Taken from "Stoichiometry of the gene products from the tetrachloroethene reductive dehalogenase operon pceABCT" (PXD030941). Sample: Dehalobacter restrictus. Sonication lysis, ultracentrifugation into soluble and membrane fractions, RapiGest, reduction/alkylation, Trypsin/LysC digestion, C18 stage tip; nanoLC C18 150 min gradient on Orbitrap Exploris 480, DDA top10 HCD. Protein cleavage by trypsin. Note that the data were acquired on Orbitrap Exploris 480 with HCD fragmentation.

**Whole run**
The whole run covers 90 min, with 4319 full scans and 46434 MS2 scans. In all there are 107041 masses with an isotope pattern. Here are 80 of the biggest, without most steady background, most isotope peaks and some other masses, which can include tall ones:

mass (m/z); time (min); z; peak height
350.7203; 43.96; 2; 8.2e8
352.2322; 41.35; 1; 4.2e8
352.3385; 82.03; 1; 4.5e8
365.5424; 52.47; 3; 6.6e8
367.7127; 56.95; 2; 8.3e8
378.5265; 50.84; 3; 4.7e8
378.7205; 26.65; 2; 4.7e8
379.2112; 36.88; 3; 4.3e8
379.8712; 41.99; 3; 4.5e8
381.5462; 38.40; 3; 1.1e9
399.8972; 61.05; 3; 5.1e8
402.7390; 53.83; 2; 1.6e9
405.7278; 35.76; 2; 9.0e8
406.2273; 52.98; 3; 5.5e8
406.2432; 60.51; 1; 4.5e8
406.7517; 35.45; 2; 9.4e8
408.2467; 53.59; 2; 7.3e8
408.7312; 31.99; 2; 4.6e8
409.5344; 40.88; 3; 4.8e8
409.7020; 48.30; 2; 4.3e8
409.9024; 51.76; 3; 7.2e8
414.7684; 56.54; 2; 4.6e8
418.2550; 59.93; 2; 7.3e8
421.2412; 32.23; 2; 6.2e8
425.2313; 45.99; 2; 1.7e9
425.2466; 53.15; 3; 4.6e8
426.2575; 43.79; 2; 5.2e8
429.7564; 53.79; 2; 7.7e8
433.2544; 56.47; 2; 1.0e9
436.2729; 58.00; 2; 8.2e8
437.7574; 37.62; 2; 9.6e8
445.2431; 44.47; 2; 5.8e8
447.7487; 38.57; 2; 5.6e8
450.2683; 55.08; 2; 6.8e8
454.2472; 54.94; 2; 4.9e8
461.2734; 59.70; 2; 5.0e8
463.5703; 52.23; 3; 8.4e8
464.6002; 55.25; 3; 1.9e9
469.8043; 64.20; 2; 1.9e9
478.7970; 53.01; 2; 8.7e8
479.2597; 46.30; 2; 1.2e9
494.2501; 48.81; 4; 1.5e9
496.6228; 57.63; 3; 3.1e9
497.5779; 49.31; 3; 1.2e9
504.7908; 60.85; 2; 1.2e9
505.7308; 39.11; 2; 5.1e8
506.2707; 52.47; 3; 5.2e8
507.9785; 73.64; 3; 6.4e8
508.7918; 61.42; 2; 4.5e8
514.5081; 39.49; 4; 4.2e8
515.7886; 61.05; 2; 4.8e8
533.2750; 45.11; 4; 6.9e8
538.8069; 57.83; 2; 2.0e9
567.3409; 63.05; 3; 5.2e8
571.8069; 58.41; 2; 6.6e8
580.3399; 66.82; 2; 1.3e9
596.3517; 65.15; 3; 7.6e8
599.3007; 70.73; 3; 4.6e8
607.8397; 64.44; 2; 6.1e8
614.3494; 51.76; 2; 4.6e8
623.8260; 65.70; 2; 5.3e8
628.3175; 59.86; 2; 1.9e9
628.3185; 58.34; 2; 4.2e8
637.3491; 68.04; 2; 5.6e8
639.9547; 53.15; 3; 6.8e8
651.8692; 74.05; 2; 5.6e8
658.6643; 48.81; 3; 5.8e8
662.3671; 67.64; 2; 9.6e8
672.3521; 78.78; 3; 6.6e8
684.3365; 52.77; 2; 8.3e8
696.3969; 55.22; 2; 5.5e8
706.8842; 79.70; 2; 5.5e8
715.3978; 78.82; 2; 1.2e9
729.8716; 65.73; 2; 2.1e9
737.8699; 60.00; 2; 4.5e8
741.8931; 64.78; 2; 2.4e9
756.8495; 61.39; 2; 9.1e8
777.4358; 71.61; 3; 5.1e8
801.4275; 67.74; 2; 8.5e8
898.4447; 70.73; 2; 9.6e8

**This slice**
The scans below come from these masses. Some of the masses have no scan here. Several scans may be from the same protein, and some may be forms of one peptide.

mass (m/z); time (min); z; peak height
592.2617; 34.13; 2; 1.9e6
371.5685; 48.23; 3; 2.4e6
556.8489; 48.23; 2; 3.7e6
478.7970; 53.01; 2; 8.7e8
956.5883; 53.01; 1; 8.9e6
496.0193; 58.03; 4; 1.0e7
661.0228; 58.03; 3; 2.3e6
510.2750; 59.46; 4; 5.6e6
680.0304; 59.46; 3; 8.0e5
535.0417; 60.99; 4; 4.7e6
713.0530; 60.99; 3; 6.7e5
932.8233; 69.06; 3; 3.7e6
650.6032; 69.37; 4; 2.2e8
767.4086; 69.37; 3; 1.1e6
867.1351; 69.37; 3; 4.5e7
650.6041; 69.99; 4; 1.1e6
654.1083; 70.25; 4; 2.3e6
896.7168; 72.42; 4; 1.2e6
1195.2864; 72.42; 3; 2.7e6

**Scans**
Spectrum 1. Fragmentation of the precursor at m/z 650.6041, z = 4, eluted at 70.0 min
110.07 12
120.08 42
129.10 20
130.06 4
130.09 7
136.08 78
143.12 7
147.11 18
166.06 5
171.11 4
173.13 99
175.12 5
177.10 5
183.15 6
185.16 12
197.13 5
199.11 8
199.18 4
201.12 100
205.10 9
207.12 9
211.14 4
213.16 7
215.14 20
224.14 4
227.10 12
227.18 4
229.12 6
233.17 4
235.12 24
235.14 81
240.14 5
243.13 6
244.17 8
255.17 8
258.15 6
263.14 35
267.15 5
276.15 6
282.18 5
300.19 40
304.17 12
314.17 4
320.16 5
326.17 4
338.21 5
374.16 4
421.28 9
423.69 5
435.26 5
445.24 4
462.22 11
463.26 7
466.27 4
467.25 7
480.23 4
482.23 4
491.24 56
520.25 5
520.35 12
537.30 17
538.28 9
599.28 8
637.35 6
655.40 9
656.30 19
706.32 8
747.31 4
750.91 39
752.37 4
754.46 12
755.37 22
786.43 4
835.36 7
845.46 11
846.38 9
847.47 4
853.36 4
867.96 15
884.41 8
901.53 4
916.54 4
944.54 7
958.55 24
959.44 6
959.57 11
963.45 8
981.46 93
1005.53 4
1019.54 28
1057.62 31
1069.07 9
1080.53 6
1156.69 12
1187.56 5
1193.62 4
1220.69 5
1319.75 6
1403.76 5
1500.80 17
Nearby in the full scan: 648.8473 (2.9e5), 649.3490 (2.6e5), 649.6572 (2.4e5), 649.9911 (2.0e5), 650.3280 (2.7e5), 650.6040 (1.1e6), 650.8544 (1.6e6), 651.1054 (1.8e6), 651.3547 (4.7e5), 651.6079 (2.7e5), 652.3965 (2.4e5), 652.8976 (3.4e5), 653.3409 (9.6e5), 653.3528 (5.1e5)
Peptide: SLVYVGFVPHPPILVPEVGHGEEK
Conf.: firm
From: AMMECR1 domain-containing protein (Q6EXA5)
Annotation: 110.07 Imm-H; 120.08 Imm-F; 129.10 y1-H2O; 130.09 y1-NH3; 136.08 Imm-Y; 147.11 y1; 173.13 a2; 177.10 int GF-CO; 183.15 int PI-CO; 185.16 int LV-CO; 197.13 int VP; 199.11 int PE-CO; 199.18 int IL-CO; 201.12 b2; 205.10 int GF; 207.12 int PH-CO; 211.14 int PI; 213.16 int LV; 227.10 int PE; 227.18 int IL; 229.12 int EV; 235.12 int PH; 235.14 int VY-CO; 258.15 y2-H2O; 263.14 int VY; 276.15 y2; 282.18 b3-H2O; 300.19 b3; 304.17 int VGF; 320.16 int YVG; 326.17 int VPE; 421.28 int PPIL; 435.26 a4; 445.24 b4-H2O; 462.22 y4; 463.26 b4; 482.23 y9-H2O++; 491.24 y9++; 520.25 int PEVGH; 520.35 int PPILV; 599.28 y5; 655.40 int PHPPIL; 656.30 y6; 750.91 y14++; 755.37 y7; 847.47 b8-H2O; 867.96 y16++; 884.41 y8; 963.45 y9-H2O; 981.46 y9; 1019.54 y19++; 1069.07 y20++; 1080.53 y10; 1193.62 y11; 1403.76 y13; 1500.80 y14

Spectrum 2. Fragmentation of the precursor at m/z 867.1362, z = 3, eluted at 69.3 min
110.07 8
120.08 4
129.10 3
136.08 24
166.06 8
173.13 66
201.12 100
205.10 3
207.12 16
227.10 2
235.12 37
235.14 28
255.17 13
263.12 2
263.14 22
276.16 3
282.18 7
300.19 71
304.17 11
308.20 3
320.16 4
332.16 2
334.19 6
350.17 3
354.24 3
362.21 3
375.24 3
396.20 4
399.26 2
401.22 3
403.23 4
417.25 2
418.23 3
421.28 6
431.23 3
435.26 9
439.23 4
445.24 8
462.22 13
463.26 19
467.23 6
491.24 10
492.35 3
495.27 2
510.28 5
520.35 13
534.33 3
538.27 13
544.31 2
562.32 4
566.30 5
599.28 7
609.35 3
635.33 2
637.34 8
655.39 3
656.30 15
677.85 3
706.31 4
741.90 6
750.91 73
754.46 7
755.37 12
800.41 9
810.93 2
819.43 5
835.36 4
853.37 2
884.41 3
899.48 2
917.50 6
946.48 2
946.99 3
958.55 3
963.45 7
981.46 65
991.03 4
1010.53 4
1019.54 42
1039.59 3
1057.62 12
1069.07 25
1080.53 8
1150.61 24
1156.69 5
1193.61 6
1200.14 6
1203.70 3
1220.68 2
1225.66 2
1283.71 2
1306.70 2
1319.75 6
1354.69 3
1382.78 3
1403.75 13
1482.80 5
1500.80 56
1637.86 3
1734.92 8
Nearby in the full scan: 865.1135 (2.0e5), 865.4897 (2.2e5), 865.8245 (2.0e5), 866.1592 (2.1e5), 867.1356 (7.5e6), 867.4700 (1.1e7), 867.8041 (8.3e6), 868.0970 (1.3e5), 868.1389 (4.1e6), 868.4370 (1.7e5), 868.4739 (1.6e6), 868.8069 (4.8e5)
Same neutral mass as scan 1, at another charge. The peaks in common include that scan's y9++, y10, y11, y13, y14, y14++, y19++ and y20++.
Peptide: SLVYVGFVPHPPILVPEVGHGEEK
Conf.: firm
From: AMMECR1 domain-containing protein (Q6EXA5)
Annotation: 110.07 Imm-H; 120.08 Imm-F; 129.10 y1-H2O; 136.08 Imm-Y; 173.13 a2; 201.12 b2; 205.10 int GF; 207.12 int PH-CO; 227.10 int PE; 235.12 int PH; 235.14 int VY-CO; 263.14 int VY; 276.16 y2; 282.18 b3-H2O; 300.19 b3; 304.17 int VGF; 308.20 int PPI; 320.16 int YVG; 334.19 int VPH; 362.21 int VYV; 401.22 int GFVP; 403.23 int VGFV; 421.28 int PPIL; 435.26 a4; 445.24 b4-H2O; 462.22 y4; 463.26 b4; 467.23 int YVGF; 491.24 y9++; 520.35 int PPILV; 534.33 a5; 544.31 b5-H2O; 562.32 b5; 599.28 y5; 655.39 int PHPPIL; 656.30 y6; 741.90 y14-H2O++; 750.91 y14++; 755.37 y7; 810.93 y15-NH3++; 819.43 y15++; 884.41 y8; 917.50 y17++; 963.45 y9-H2O; 981.46 y9; 991.03 y18++; 1010.53 y19-H2O++; 1019.54 y19++; 1069.07 y20++; 1080.53 y10; 1150.61 y21++; 1193.61 y11; 1200.14 y22++; 1306.70 y12; 1403.75 y13; 1482.80 y14-H2O; 1500.80 y14; 1637.86 y15; 1734.92 y16

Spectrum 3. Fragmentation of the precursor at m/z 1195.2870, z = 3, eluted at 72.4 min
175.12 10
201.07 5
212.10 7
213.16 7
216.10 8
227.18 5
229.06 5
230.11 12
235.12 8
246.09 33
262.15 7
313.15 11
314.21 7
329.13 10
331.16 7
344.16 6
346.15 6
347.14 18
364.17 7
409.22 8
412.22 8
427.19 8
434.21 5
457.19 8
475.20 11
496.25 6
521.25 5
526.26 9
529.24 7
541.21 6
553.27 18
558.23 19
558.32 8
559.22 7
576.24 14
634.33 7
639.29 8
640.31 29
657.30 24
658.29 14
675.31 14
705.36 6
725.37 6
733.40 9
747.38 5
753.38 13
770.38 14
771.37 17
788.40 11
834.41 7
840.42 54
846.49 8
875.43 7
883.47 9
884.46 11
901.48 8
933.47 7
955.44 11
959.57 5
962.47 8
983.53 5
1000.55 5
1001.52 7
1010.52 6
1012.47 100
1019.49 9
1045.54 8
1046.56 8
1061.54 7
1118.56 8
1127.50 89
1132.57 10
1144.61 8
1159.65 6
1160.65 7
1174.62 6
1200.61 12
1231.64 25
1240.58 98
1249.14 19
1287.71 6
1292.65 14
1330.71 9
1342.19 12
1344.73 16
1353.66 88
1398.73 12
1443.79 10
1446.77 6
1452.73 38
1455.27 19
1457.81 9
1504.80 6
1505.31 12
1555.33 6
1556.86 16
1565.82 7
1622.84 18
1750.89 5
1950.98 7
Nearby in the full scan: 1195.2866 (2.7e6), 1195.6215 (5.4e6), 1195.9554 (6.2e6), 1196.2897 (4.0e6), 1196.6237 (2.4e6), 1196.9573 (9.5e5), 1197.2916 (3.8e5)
Peptide: MNTQTVLIVSPHAQLAEQGLVILDGDSLSGSFSR
Conf.: firm
From: AMMECR1 domain-containing protein (Q6EXA5)
Annotation: 175.12 y1; 212.10 int TQ-H2O; 213.16 int VL; 216.10 int NT; 227.18 int LI; 229.06 b2-NH3; 230.11 int TQ; 235.12 int PH; 246.09 b2; 262.15 y2; 313.15 int TQT-H2O; 314.21 int TVL; 329.13 b3-H2O; 331.16 int TQT; 344.16 int NTQ; 347.14 b3; 409.22 y3; 434.21 int PHAQ; 457.19 b4-H2O; 475.20 b4; 496.25 y4; 553.27 y5; 558.23 b5-H2O; 559.22 b5-NH3; 576.24 b5; 640.31 y6; 657.30 b6-H2O; 658.29 b6-NH3; 675.31 b6; 770.38 b7-H2O; 771.37 b7-NH3; 788.40 b7; 840.42 y8; 883.47 b8-H2O; 884.46 b8-NH3; 901.48 b8; 955.44 y9; 1000.55 b9; 1012.47 y10; 1127.50 y11; 1200.61 y23++; 1240.58 y12; 1249.14 y24++; 1292.65 y25++; 1342.19 y26++; 1353.66 y13; 1398.73 y27++; 1446.77 y28-NH3++; 1452.73 y14; 1455.27 y28++; 1504.80 y29++; 1505.31 y29++ iso1; 1555.33 y30++; 1565.82 y15; 1622.84 y16; 1750.89 y17; 1950.98 y19

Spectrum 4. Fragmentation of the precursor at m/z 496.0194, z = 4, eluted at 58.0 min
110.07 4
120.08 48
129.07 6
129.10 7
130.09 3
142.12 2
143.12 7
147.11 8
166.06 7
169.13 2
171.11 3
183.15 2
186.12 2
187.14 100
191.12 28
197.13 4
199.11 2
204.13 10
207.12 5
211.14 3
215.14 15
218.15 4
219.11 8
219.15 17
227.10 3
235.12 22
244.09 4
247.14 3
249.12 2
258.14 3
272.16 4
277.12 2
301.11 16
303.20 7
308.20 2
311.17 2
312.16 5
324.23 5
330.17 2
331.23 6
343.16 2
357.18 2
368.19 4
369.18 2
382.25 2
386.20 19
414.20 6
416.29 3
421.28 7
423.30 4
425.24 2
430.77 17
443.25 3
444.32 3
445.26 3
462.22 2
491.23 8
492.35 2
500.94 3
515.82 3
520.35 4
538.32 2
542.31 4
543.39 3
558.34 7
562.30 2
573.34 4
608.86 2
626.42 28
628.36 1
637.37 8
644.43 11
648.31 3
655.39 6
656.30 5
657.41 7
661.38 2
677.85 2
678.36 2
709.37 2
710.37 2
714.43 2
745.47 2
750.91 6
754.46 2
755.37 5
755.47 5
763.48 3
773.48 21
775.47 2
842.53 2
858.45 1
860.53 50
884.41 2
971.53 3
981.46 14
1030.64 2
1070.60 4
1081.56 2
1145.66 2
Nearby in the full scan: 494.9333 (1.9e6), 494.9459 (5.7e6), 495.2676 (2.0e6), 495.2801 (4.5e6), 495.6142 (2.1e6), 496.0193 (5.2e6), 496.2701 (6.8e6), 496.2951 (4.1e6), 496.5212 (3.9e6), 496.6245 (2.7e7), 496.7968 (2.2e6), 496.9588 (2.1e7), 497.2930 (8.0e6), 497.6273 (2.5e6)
Against scan 2, this peptide measures about 618.34 Da lighter. The peaks in common include scan 2's y4, y6, y7, y8, y9, y9++ and y14++.
Peptide: FVPHPPILVPEVGHGEEK
Conf.: good
From: AMMECR1 domain-containing protein (Q6EXA5)
Annotation: 110.07 Imm-H; 120.08 Imm-F; 129.10 y1-H2O; 130.09 y1-NH3; 147.11 y1; 219.15 a2; 247.14 b2; 258.14 y2-H2O; 462.22 y4; 491.23 y9++; 500.94 y14+++; 656.30 y6; 750.91 y14++; 755.37 y7; 884.41 y8; 981.46 y9

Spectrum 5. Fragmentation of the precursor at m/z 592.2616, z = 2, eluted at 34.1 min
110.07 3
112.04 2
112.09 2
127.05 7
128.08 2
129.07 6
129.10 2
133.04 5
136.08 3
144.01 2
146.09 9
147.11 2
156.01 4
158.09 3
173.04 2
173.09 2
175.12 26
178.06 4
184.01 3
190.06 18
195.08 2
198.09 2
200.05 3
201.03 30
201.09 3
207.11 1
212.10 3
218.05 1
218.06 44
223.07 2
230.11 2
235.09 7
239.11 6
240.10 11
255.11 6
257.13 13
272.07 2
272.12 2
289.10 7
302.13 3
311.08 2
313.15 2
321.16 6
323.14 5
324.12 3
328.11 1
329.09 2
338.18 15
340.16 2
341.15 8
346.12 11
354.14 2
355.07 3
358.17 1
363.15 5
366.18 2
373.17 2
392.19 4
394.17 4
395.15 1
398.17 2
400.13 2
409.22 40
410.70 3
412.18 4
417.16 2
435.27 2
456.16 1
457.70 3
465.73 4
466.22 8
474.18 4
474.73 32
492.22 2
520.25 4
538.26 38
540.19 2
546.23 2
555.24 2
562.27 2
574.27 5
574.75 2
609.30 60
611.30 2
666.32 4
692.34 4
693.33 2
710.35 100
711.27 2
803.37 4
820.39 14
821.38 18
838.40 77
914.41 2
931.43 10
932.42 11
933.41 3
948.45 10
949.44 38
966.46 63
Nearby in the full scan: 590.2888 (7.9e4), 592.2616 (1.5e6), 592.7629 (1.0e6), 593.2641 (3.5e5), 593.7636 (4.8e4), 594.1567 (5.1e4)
Peptide: GC(+57.02)QQTAEAYR
Conf.: firm
From: AMMECR1 domain-containing protein (Q6EXA5)
Annotation: 112.09 Imm-R-NH3; 133.04 Imm-C(cam); 136.08 Imm-Y; 158.09 y1-NH3; 173.09 int TA; 175.12 y1; 190.06 a2; 200.05 b2-H2O; 201.09 int AE; 212.10 int QT-H2O; 218.06 b2; 230.11 int QT; 257.13 int QQ; 272.12 int AEA; 289.10 int C(+57.02)Q; 302.13 int TAE; 321.16 y2-NH3; 328.11 b3-H2O; 329.09 b3-NH3; 338.18 y2; 340.16 int QQT-H2O; 346.12 b3; 358.17 int QQT; 373.17 int TAEA; 392.19 y3-NH3; 409.22 y3; 410.70 y7-H2O++; 417.16 int C(+57.02)QQ; 456.16 b4-H2O; 474.18 b4; 474.73 y8-H2O++; 520.25 y4-H2O; 538.26 y4; 555.24 y9-NH3++; 609.30 y5; 692.34 y6-H2O; 693.33 y6-NH3; 710.35 y6; 820.39 y7-H2O; 821.38 y7-NH3; 838.40 y7; 948.45 y8-H2O; 949.44 y8-NH3; 966.46 y8

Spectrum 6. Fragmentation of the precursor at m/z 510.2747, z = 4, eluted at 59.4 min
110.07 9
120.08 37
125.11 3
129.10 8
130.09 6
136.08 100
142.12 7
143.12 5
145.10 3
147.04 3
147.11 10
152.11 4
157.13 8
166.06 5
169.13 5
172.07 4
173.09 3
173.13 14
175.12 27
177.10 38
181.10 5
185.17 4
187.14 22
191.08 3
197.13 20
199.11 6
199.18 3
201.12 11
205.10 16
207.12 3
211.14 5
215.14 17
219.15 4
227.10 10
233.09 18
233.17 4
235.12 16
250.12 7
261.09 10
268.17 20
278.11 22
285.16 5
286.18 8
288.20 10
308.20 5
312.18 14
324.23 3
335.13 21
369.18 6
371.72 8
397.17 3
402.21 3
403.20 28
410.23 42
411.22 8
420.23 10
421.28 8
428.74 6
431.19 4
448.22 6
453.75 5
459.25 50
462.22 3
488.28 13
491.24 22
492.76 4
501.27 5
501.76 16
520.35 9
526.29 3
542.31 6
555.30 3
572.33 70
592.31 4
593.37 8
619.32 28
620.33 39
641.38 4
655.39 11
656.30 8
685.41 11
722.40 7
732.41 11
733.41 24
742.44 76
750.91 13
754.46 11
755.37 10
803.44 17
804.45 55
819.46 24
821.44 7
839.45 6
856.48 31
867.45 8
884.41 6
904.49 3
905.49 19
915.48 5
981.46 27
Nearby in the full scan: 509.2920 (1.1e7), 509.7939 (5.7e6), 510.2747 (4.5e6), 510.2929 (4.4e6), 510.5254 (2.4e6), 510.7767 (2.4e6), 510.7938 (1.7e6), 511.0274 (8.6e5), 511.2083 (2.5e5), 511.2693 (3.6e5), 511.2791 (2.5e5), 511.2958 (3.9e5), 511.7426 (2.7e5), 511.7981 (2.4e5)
Relative to scan 4, this peptide measures about 57.02 Da heavier. The peaks in common include scan 4's y1, y4, y6, y7, y8, y9, y9++ and y14++.
Peptide: GFVPHPPILVPEVGHGEEK
Conf.: good
From: AMMECR1 domain-containing protein (Q6EXA5)
Annotation: 110.07 Imm-H; 120.08 Imm-F; 129.10 y1-H2O; 130.09 y1-NH3; 147.11 y1; 177.10 a2; 205.10 b2; 462.22 y4; 491.24 y9++; 526.29 b15+++; 656.30 y6; 750.91 y14++; 755.37 y7; 884.41 y8; 981.46 y9

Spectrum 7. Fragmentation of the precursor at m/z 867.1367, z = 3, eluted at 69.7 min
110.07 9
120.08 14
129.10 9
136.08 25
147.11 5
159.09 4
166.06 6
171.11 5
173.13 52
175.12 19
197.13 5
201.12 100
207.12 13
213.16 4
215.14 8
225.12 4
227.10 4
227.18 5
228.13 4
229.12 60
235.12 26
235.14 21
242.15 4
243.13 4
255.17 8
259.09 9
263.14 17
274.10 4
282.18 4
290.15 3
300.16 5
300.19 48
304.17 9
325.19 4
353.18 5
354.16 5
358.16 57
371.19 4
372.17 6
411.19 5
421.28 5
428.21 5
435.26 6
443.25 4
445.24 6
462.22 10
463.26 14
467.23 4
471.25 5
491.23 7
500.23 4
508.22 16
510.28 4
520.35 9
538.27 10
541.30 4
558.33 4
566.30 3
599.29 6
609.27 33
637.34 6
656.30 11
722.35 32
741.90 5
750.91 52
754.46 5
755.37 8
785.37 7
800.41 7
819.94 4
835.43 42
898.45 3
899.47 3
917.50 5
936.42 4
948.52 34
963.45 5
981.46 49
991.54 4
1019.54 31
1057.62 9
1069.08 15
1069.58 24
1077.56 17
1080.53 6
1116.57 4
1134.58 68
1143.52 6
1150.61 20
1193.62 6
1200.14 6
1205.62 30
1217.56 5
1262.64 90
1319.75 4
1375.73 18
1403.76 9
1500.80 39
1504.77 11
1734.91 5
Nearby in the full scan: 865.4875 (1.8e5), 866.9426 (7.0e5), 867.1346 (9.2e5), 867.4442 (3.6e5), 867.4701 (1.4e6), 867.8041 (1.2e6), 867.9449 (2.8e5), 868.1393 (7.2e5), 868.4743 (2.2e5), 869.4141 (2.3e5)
The same neutral mass as scan 1, in a different charge state and at about the same time. The peaks in common include scan 1's y9++, y10, y11, y13, y14, y14++, y19++ and y20++.
Peptide: SLVYVGFVPHPPILVPEVGHGEEK
Conf.: firm
From: AMMECR1 domain-containing protein (Q6EXA5)
Annotation: 110.07 Imm-H; 120.08 Imm-F; 129.10 y1-H2O; 136.08 Imm-Y; 147.11 y1; 173.13 a2; 197.13 int VP; 201.12 b2; 207.12 int PH-CO; 213.16 int LV; 227.10 int PE; 227.18 int IL; 235.12 int PH; 235.14 int VY-CO; 259.09 int EE; 263.14 int VY; 282.18 b3-H2O; 300.19 b3; 304.17 int VGF; 421.28 int PPIL; 435.26 a4; 445.24 b4-H2O; 462.22 y4; 463.26 b4; 467.23 int YVGF; 491.23 y9++; 520.35 int PPILV; 541.30 b10-H2O++; 656.30 y6; 741.90 y14-H2O++; 750.91 y14++; 755.37 y7; 917.50 y17++; 963.45 y9-H2O; 981.46 y9; 1019.54 y19++; 1069.08 y20++; 1069.58 y20++ iso1; 1080.53 y10; 1150.61 y21++; 1193.62 y11; 1200.14 y22++; 1403.76 y13; 1500.80 y14; 1734.91 y16
Probable co-eluting peptide: VEELGAGEILLTSMDR, 2+, precursor 866.94. Ions: 175.12 y1; 229.12 b2; 290.15 y2; 358.16 b3; 471.25 b4; 508.22 y4; 609.27 y5; 722.35 y6; 785.37 b8; 835.43 y7; 898.45 b9; 948.52 y8; 1077.56 y9; 1134.58 y10; 1205.62 y11; 1262.64 y12; 1375.73 y13; 1504.77 y14

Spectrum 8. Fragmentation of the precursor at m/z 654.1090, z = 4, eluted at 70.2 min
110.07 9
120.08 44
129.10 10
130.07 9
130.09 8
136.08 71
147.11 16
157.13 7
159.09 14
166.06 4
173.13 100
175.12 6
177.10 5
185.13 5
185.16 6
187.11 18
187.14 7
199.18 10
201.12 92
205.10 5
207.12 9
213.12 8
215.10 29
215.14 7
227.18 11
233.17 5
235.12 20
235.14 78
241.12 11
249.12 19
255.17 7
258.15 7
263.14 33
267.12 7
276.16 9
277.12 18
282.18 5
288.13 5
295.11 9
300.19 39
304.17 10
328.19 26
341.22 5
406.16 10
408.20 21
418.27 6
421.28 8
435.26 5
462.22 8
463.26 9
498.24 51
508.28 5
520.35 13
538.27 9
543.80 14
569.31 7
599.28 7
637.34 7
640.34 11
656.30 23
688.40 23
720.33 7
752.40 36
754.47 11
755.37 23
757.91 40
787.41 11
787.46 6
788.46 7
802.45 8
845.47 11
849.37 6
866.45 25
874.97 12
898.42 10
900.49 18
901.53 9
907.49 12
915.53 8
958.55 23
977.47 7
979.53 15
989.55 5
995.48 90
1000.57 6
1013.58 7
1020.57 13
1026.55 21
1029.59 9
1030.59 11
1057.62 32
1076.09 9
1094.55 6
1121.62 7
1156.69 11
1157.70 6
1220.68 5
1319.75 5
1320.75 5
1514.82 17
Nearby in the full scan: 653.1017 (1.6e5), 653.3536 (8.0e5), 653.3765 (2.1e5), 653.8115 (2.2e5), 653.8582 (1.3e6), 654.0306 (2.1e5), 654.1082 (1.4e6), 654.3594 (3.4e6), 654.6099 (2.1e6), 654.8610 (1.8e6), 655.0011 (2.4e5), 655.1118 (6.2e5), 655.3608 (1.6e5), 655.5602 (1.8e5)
Compared with scan 7, the neutral mass is about 14.02 Da heavier. The peaks in common include that scan's b2, b3, b4, y1, y4, y6 and y7. Moved by the same mass, divided by the ion's charge: that scan's y9 to 995.48, y9++ to 498.24, y10 to 1094.55, y14 to 1514.82, y14++ to 757.91.
Peptide: SLVYVGFVPHPPILVPE(+14.02)VGHGEEK
Conf.: good
From: AMMECR1 domain-containing protein (Q6EXA5)
Annotation: 110.07 Imm-H; 120.08 Imm-F; 129.10 y1-H2O; 130.09 y1-NH3; 136.08 Imm-Y; 147.11 y1; 173.13 a2; 177.10 int GF-CO; 199.18 int IL-CO; 201.12 b2; 205.10 int GF; 207.12 int PH-CO; 213.12 int PE(+14.02)-CO; 227.18 int IL; 235.12 int PH; 235.14 int VY-CO; 241.12 int PE(+14.02); 258.15 y2-H2O; 263.14 int VY; 276.16 y2; 282.18 b3-H2O; 300.19 b3; 304.17 int VGF; 421.28 int PPIL; 435.26 a4; 462.22 y4; 463.26 b4; 498.24 y9++; 520.35 int PPILV; 599.28 y5; 656.30 y6; 755.37 y7; 757.91 y14++; 874.97 y16++; 898.42 y8; 977.47 y9-H2O; 995.48 y9; 1026.55 y19++; 1076.09 y20++; 1094.55 y10; 1514.82 y14

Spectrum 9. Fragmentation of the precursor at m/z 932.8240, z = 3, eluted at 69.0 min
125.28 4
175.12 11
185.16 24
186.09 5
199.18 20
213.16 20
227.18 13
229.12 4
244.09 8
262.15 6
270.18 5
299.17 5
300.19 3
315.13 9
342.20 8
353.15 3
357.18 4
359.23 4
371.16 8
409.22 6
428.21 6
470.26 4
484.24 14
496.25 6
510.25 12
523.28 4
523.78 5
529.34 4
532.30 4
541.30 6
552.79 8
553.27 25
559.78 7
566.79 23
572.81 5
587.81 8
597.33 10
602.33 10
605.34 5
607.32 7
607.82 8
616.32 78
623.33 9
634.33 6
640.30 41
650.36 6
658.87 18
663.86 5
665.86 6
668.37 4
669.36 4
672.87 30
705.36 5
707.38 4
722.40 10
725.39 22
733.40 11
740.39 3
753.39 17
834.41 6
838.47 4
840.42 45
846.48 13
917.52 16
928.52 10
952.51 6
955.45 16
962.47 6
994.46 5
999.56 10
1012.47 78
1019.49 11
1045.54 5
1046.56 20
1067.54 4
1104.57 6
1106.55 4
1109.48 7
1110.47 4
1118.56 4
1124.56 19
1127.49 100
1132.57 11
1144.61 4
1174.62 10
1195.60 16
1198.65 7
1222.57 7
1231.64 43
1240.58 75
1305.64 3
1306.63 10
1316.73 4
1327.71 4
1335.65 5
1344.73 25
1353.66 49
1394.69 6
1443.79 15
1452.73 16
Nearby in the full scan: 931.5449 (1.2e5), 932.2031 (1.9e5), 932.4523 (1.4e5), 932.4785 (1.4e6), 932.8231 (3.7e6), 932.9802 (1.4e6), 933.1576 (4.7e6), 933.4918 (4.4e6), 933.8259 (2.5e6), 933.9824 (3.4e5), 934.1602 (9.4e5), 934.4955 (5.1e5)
Against scan 3, the neutral mass is about 787.39 Da lighter. Recurring here: that scan's y6, y8, y9, y10, y11, y12, y13 and y14. Moved by the same mass: that scan's b9 to 213.16 (b2 here).
Peptide: IVSPHAQLAEQGLVILDGDSLSGSFSR
Conf.: firm
From: AMMECR1 domain-containing protein (Q6EXA5)
Annotation: 175.12 y1; 185.16 a2; 186.09 int QG; 199.18 int IL-CO; 213.16 b2; 227.18 int IL; 229.12 int LD; 262.15 y2; 270.18 int GLV; 299.17 int QGL; 300.19 b3; 315.13 int EQG; 342.20 int ILD; 409.22 y3; 428.21 int EQGL; 496.25 y4; 523.78 b10++; 553.27 y5; 587.81 b11++; 605.34 b6; 607.32 b12-H2O++; 607.82 b12-NH3++; 616.32 b12++; 640.30 y6; 663.86 b13-H2O++; 672.87 b13++; 722.40 b14++; 733.40 b7; 753.39 y7; 840.42 y8; 846.48 b8; 917.52 b9; 955.45 y9; 994.46 y10-H2O; 1012.47 y10; 1046.56 b10; 1109.48 y11-H2O; 1110.47 y11-NH3; 1127.49 y11; 1174.62 b11; 1222.57 y12-H2O; 1231.64 b12; 1240.58 y12; 1316.73 a13; 1327.71 b13-NH3; 1335.65 y13-H2O; 1344.73 b13; 1353.66 y13; 1443.79 b14; 1452.73 y14

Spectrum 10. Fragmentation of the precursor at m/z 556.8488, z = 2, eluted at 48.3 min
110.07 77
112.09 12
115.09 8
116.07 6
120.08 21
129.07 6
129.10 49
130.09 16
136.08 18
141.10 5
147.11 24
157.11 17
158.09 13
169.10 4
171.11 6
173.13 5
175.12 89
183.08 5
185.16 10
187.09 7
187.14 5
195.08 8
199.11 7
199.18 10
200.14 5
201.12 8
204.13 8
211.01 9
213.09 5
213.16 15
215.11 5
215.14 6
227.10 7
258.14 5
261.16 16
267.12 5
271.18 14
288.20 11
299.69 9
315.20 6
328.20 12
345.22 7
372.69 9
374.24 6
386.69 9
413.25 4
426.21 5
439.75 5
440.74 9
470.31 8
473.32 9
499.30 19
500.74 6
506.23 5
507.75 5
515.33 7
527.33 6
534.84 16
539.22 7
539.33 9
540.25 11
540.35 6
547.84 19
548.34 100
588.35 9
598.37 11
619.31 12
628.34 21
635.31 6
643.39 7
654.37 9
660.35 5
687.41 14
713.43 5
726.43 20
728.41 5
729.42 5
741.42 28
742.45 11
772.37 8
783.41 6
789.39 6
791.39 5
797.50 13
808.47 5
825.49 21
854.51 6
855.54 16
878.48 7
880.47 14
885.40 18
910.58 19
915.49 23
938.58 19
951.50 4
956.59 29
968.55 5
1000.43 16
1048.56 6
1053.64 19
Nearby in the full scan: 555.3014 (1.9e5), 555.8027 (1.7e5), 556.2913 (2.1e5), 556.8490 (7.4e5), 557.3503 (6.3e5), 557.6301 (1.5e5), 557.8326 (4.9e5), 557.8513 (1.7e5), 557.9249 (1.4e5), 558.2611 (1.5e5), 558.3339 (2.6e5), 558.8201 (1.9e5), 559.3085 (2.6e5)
Peptide: RTLVQQVIR
Conf.: firm
From: AMMECR1 domain-containing protein (Q6EXA5)
Annotation: 112.09 Imm-R-NH3; 157.11 y1-H2O; 158.09 y1-NH3; 175.12 y1; 271.18 y2-NH3; 288.20 y2; 299.69 b5++; 413.25 b7++; 470.31 b4; 515.33 y4; 547.84 precursor-H2O++; 548.34 precursor-NH3++; 598.37 b5; 643.39 y5; 726.43 b6; 742.45 y6; 797.50 a7; 808.47 b7-NH3; 825.49 b7; 855.54 y7; 910.58 a8; 938.58 b8; 956.59 y8

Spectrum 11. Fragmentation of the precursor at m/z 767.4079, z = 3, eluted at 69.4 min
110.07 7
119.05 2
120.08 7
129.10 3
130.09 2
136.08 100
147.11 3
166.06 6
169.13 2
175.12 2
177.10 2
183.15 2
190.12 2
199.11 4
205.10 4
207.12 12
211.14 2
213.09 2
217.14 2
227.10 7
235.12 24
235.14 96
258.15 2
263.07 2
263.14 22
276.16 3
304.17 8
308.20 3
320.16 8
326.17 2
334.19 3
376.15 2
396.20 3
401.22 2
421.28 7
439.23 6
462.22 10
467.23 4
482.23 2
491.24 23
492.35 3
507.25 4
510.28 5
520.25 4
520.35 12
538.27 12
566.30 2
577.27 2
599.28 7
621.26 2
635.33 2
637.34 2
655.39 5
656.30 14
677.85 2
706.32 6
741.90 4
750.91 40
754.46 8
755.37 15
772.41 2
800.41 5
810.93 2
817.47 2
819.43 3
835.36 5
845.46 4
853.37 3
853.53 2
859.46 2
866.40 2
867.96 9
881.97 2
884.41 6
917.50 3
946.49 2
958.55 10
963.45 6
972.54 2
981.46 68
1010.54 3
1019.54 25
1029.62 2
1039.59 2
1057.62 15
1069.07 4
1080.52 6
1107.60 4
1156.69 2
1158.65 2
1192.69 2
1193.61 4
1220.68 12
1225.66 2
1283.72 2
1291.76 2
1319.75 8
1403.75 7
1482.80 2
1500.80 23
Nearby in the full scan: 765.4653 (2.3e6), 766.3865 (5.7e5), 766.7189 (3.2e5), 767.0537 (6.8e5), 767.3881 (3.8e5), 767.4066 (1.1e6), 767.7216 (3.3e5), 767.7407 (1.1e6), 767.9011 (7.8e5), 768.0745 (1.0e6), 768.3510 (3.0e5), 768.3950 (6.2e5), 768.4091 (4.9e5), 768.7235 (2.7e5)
Against scan 6, the neutral mass is about 262.13 Da heavier. Shared peaks include that scan's y1, y4, y6, y7, y8, y9, y9++ and y14++. Shifted by that mass: that scan's b2 to 467.23 (b4 here).
Peptide: YVGFVPHPPILVPEVGHGEEK
Conf.: firm
From: AMMECR1 domain-containing protein (Q6EXA5)
Annotation: 110.07 Imm-H; 120.08 Imm-F; 129.10 y1-H2O; 130.09 y1-NH3; 136.08 Imm-Y; 147.11 y1; 177.10 int GF-CO; 183.15 int PI-CO; 199.11 int PE-CO; 205.10 int GF; 207.12 int PH-CO; 211.14 int PI; 227.10 int PE; 235.12 int PH; 235.14 a2; 258.15 y2-H2O; 263.14 b2; 276.16 y2; 304.17 int VGF; 308.20 int PPI; 320.16 b3; 326.17 int VPE; 334.19 int VPH; 401.22 int GFVP; 421.28 int PPIL; 439.23 a4; 462.22 y4; 467.23 b4; 482.23 y9-H2O++; 491.24 y9++; 520.25 int PEVGH; 520.35 int PPILV; 566.30 b5; 577.27 int PEVGHG; 599.28 y5; 655.39 int PHPPIL; 656.30 y6; 741.90 y14-H2O++; 750.91 y14++; 755.37 y7; 772.41 a7; 800.41 b7; 819.43 y15++; 866.40 y8-H2O; 867.96 y16++; 884.41 y8; 917.50 y17++; 963.45 y9-H2O; 981.46 y9; 1010.54 y19-H2O++; 1019.54 y19++; 1069.07 y20++; 1080.52 y10; 1107.60 b10; 1192.69 a11; 1193.61 y11; 1220.68 b11; 1291.76 a12; 1319.75 b12; 1403.75 y13; 1482.80 y14-H2O; 1500.80 y14

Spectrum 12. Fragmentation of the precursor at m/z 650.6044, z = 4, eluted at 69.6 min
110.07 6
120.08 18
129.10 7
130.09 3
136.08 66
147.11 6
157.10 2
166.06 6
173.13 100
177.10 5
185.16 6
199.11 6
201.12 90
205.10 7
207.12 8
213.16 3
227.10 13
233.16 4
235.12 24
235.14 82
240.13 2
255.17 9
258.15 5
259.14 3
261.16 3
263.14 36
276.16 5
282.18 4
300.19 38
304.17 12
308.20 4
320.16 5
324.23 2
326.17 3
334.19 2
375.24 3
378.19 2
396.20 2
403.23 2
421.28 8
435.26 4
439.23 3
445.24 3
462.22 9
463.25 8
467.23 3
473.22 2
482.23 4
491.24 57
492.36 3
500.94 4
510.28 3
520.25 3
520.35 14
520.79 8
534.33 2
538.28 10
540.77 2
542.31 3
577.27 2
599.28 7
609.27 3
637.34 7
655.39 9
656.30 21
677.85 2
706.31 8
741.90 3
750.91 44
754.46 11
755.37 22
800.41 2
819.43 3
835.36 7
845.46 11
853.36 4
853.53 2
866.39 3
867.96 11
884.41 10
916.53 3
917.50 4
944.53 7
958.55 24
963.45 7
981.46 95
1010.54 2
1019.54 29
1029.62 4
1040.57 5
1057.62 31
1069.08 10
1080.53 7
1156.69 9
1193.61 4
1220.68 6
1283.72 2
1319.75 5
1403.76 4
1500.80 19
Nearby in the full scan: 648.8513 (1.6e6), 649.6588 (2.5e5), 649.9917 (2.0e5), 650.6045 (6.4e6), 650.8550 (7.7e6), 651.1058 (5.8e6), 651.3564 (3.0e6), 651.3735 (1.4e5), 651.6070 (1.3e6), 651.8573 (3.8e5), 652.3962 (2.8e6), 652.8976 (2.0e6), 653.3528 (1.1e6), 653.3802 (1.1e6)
The same neutral mass as scan 7, at another charge and at about the same time. Recurring here: scan 7's y10, y11, y13, y14, y14++, y17++, y19++ and y20++.
Peptide: SLVYVGFVPHPPILVPEVGHGEEK
Conf.: firm
From: AMMECR1 domain-containing protein (Q6EXA5)
Annotation: 110.07 Imm-H; 120.08 Imm-F; 129.10 y1-H2O; 130.09 y1-NH3; 136.08 Imm-Y; 147.11 y1; 157.10 int VG; 173.13 a2; 177.10 int GF-CO; 185.16 int LV-CO; 199.11 int PE-CO; 201.12 b2; 205.10 int GF; 207.12 int PH-CO; 213.16 int LV; 227.10 int PE; 235.12 int PH; 235.14 int VY-CO; 258.15 y2-H2O; 263.14 int VY; 276.16 y2; 282.18 b3-H2O; 300.19 b3; 304.17 int VGF; 308.20 int PPI; 320.16 int YVG; 324.23 int PIL; 326.17 int VPE; 334.19 int VPH; 378.19 y7++; 403.23 int VGFV; 421.28 int PPIL; 435.26 a4; 445.24 b4-H2O; 462.22 y4; 463.25 b4; 467.23 int YVGF; 482.23 y9-H2O++; 491.24 y9++; 500.94 y14+++; 520.25 int PEVGH; 520.35 int PPILV; 540.77 y10++; 542.31 int PHPPI; 577.27 int PEVGHG; 599.28 y5; 655.39 int PHPPIL; 656.30 y6; 741.90 y14-H2O++; 750.91 y14++; 755.37 y7; 819.43 y15++; 866.39 y8-H2O; 867.96 y16++; 884.41 y8; 917.50 y17++; 963.45 y9-H2O; 981.46 y9; 1010.54 y19-H2O++; 1019.54 y19++; 1069.08 y20++; 1080.53 y10; 1193.61 y11; 1403.76 y13; 1500.80 y14

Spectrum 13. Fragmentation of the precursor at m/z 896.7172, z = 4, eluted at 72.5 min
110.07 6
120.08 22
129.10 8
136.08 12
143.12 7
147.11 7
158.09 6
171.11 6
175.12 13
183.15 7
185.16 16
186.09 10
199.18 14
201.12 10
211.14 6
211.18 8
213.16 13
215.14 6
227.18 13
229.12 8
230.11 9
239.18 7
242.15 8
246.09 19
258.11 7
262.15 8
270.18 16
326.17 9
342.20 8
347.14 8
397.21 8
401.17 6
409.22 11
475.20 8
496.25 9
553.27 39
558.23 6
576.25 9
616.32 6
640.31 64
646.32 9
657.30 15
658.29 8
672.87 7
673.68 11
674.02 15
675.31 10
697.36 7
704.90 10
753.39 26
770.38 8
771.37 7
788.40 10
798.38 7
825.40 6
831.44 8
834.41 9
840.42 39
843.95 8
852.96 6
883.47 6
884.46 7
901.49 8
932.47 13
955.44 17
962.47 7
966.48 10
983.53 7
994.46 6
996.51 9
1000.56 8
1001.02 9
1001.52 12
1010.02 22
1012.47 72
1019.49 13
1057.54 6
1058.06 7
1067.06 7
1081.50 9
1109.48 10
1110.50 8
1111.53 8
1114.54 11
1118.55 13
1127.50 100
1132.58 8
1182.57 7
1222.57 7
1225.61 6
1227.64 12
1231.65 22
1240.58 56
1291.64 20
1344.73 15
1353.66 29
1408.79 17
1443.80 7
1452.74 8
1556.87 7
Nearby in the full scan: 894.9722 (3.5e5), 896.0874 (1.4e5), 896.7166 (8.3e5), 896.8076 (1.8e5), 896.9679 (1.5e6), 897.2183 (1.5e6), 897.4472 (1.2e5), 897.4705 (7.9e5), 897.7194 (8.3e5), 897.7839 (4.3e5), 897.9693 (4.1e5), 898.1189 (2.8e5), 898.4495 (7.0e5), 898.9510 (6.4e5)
The same neutral mass as scan 3, at another charge and at about the same time. Recurring here: that scan's y6, y8, y9, y10, y11, y12, y13 and y14.
Peptide: MNTQTVLIVSPHAQLAEQGLVILDGDSLSGSFSR
Conf.: firm
From: AMMECR1 domain-containing protein (Q6EXA5)
Annotation: 110.07 Imm-H; 120.08 Imm-F; 143.12 int GL-CO; 158.09 y1-NH3; 171.11 int GL; 175.12 y1; 185.16 int VL-CO; 199.18 int LI-CO; 201.12 int TV; 213.16 int VL; 227.18 int LI; 229.12 int LD; 230.11 int TQ; 242.15 int QL; 246.09 b2; 258.11 int EQ; 262.15 y2; 270.18 int GLV; 342.20 int ILD; 347.14 b3; 401.17 int LDGD; 409.22 y3; 475.20 b4; 496.25 y4; 553.27 y5; 558.23 b5-H2O; 576.25 b5; 640.31 y6; 657.30 b6-H2O; 658.29 b6-NH3; 675.31 b6; 753.39 y7; 770.38 b7-H2O; 771.37 b7-NH3; 788.40 b7; 840.42 y8; 843.95 b16-H2O++; 852.96 b16++; 883.47 b8-H2O; 884.46 b8-NH3; 901.49 b8; 955.44 y9; 983.53 b9-NH3; 994.46 y10-H2O; 1000.56 b9; 1001.02 b19-H2O++; 1001.52 b19-H2O++ iso1; 1010.02 b19++; 1012.47 y10; 1058.06 b20-NH3++; 1109.48 y11-H2O; 1127.50 y11; 1222.57 y12-H2O; 1240.58 y12; 1353.66 y13; 1452.74 y14
Probable co-eluting peptide: NAGADVISTDIGIATPLDAPELM(+15.99)AYR, 3+, precursor 897.45. Ions: 186.09 b2; 798.38 y6; 966.48 y8; 1081.50 y9; 1114.54 b12; 1291.64 y11

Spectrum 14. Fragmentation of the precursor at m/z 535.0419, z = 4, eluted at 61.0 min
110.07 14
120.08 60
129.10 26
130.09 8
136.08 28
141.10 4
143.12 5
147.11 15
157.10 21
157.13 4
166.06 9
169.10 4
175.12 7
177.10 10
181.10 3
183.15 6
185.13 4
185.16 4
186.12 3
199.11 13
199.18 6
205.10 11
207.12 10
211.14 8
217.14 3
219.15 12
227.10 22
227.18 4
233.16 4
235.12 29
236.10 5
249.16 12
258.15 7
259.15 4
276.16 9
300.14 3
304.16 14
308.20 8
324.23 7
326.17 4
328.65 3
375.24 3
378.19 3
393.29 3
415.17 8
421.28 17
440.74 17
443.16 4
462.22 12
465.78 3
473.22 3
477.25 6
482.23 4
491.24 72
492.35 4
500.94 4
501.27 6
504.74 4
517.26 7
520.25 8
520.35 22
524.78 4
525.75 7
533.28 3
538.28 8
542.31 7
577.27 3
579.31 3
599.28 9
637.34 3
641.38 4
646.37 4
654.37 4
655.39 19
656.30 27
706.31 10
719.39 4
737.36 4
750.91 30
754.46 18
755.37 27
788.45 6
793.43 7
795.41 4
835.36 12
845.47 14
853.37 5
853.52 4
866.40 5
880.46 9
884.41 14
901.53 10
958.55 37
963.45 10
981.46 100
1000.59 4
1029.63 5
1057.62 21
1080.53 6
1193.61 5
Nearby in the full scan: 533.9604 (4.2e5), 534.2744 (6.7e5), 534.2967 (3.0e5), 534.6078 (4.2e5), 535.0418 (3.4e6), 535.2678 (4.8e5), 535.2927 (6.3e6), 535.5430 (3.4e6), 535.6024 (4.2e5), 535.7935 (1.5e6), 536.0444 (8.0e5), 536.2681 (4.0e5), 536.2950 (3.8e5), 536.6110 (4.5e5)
Compared with scan 6, this peptide measures about 99.07 Da heavier. Shared peaks include that scan's y1, y4, y6, y7, y8, y9, y9++ and y14++. Moved by the same mass: scan 6's b2 to 304.16 (b3 here).
Peptide: VGFVPHPPILVPEVGHGEEK
Conf.: firm
From: AMMECR1 domain-containing protein (Q6EXA5)
Annotation: 110.07 Imm-H; 120.08 Imm-F; 129.10 a2; 130.09 y1-NH3; 147.11 y1; 157.10 b2; 177.10 int GF-CO; 183.15 int PI-CO; 199.11 int PE-CO; 199.18 int IL-CO; 205.10 int GF; 207.12 int PH-CO; 211.14 int PI; 227.10 int PE; 227.18 int IL; 235.12 int PH; 258.15 y2-H2O; 276.16 y2; 300.14 y5++; 304.16 b3; 308.20 int PPI; 324.23 int PIL; 326.17 int VPE; 328.65 y6++; 378.19 y7++; 421.28 int PPIL; 462.22 y4; 482.23 y9-H2O++; 491.24 y9++; 500.94 y14+++; 501.27 y14+++ iso1; 520.25 int PEVGH; 520.35 int PPILV; 542.31 int PHPPI; 577.27 int PEVGHG; 599.28 y5; 637.34 b6; 655.39 int PHPPIL; 656.30 y6; 737.36 y7-H2O; 750.91 y14++; 755.37 y7; 866.40 y8-H2O; 884.41 y8; 963.45 y9-H2O; 981.46 y9; 1029.63 a10; 1057.62 b10; 1080.53 y10; 1193.61 y11

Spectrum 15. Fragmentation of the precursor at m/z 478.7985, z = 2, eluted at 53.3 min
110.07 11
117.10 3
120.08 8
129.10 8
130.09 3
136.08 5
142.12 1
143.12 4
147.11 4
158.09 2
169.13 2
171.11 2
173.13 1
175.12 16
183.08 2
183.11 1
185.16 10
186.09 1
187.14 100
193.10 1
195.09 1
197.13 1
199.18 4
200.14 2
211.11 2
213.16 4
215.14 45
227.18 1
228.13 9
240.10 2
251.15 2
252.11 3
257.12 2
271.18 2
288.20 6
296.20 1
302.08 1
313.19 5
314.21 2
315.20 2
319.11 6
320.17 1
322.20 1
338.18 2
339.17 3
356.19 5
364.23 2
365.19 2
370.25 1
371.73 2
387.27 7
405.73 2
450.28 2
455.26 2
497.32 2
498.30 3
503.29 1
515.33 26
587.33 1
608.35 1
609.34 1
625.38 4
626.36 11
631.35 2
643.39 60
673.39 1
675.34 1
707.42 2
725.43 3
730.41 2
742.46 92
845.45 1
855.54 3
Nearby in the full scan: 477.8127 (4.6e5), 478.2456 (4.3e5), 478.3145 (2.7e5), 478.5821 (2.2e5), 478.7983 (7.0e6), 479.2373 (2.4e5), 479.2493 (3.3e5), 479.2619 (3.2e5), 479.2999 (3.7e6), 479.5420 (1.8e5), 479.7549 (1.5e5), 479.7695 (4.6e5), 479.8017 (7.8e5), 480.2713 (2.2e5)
Compared with scan 10, this peptide measures about 156.10 Da lighter. The peaks in common include that scan's y1, y2, y4, y5, y6 and y7. Moved by the same mass: scan 10's b4 to 314.21 (b3 here).
Peptide: TLVQQVIR
Conf.: firm
From: AMMECR1 domain-containing protein (Q6EXA5)
Annotation: 158.09 y1-NH3; 175.12 y1; 185.16 int LV-CO; 187.14 a2; 197.13 b2-H2O; 200.14 int VQ-CO; 213.16 int LV; 215.14 b2; 228.13 int VQ; 257.12 int QQ; 271.18 y2-NH3; 288.20 y2; 296.20 b3-H2O; 314.21 b3; 322.20 y5++; 356.19 int VQQ; 370.25 y3-NH3; 371.73 y6++; 387.27 y3; 455.26 int VQQV; 497.32 y4-H2O; 498.30 y4-NH3; 515.33 y4; 626.36 y5-NH3; 643.39 y5; 725.43 y6-NH3; 742.46 y6; 855.54 y7

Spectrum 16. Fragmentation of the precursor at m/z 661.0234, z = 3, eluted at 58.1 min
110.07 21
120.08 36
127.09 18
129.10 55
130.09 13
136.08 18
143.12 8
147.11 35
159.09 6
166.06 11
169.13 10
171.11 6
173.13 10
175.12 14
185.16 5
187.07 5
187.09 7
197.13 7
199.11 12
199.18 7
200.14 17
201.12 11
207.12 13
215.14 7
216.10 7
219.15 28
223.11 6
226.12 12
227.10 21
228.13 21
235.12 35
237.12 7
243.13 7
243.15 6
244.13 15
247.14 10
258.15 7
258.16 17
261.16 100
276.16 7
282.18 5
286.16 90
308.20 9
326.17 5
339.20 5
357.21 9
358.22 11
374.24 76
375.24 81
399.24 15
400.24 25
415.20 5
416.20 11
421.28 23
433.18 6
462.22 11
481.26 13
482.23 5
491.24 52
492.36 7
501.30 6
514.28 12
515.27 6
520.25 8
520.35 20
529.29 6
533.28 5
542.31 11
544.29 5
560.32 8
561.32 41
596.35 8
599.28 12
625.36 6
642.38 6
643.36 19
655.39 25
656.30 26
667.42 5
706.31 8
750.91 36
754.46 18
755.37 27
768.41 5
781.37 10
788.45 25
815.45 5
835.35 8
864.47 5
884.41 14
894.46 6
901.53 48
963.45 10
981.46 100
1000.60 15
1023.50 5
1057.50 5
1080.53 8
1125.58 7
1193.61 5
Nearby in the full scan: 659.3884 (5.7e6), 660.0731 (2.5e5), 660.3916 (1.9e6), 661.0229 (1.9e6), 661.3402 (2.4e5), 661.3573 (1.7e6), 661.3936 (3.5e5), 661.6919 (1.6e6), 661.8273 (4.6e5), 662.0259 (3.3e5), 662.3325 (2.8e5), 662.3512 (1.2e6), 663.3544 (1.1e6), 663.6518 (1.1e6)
The same neutral mass as scan 4, in a different charge state and at about the same time. The peaks in common include that scan's y1, y4, y6, y7, y8, y9, y9++ and y14++.
Peptide: FVPHPPILVPEVGHGEEK
Conf.: firm
From: AMMECR1 domain-containing protein (Q6EXA5)
Annotation: 110.07 Imm-H; 120.08 Imm-F; 129.10 y1-H2O; 130.09 y1-NH3; 147.11 y1; 219.15 a2; 247.14 b2; 258.15 y2-H2O; 276.16 y2; 308.20 int PPI; 326.17 int VPE; 421.28 int PPIL; 462.22 y4; 481.26 b4; 482.23 y9-H2O++; 491.24 y9++; 520.25 int PEVGH; 520.35 int PPILV; 542.31 int PHPPI; 599.28 y5; 655.39 int PHPPIL; 656.30 y6; 750.91 y14++; 755.37 y7; 788.45 b7; 884.41 y8; 901.53 b8; 963.45 y9-H2O; 981.46 y9; 1000.60 b9; 1080.53 y10; 1193.61 y11

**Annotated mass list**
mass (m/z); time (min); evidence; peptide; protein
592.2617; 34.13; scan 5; GC(+57.02)QQTAEAYR; AMMECR1 domain-containing protein (Q6EXA5)
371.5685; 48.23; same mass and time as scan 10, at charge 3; RTLVQQVIR; AMMECR1 domain-containing protein (Q6EXA5)
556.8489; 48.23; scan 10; RTLVQQVIR; AMMECR1 domain-containing protein (Q6EXA5)
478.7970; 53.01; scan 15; TLVQQVIR; AMMECR1 domain-containing protein (Q6EXA5)
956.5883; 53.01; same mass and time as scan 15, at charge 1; TLVQQVIR; AMMECR1 domain-containing protein (Q6EXA5)
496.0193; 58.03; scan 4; FVPHPPILVPEVGHGEEK; AMMECR1 domain-containing protein (Q6EXA5)
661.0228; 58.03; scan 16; FVPHPPILVPEVGHGEEK; AMMECR1 domain-containing protein (Q6EXA5)
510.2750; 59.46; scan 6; GFVPHPPILVPEVGHGEEK; AMMECR1 domain-containing protein (Q6EXA5)
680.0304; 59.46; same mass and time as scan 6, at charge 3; GFVPHPPILVPEVGHGEEK; AMMECR1 domain-containing protein (Q6EXA5)
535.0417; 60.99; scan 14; VGFVPHPPILVPEVGHGEEK; AMMECR1 domain-containing protein (Q6EXA5)
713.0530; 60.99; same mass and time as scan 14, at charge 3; VGFVPHPPILVPEVGHGEEK; AMMECR1 domain-containing protein (Q6EXA5)
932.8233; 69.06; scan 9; IVSPHAQLAEQGLVILDGDSLSGSFSR; AMMECR1 domain-containing protein (Q6EXA5)
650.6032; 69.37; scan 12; SLVYVGFVPHPPILVPEVGHGEEK; AMMECR1 domain-containing protein (Q6EXA5)
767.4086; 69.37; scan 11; YVGFVPHPPILVPEVGHGEEK; AMMECR1 domain-containing protein (Q6EXA5)
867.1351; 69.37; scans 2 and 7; SLVYVGFVPHPPILVPEVGHGEEK; AMMECR1 domain-containing protein (Q6EXA5)
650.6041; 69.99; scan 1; SLVYVGFVPHPPILVPEVGHGEEK; AMMECR1 domain-containing protein (Q6EXA5)
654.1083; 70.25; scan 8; SLVYVGFVPHPPILVPE(+14.02)VGHGEEK; AMMECR1 domain-containing protein (Q6EXA5)
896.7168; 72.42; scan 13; MNTQTVLIVSPHAQLAEQGLVILDGDSLSGSFSR; AMMECR1 domain-containing protein (Q6EXA5)
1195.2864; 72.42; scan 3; MNTQTVLIVSPHAQLAEQGLVILDGDSLSGSFSR; AMMECR1 domain-containing protein (Q6EXA5)

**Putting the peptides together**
- Scans 1, 2, 3, 4, 5, 6, 7, 8, 9, 10, 11, 12, 13, 14, 15 and 16: 10 peptides of AMMECR1 domain-containing protein (Q6EXA5). These scans cover residues 2-77 of its 420 residues.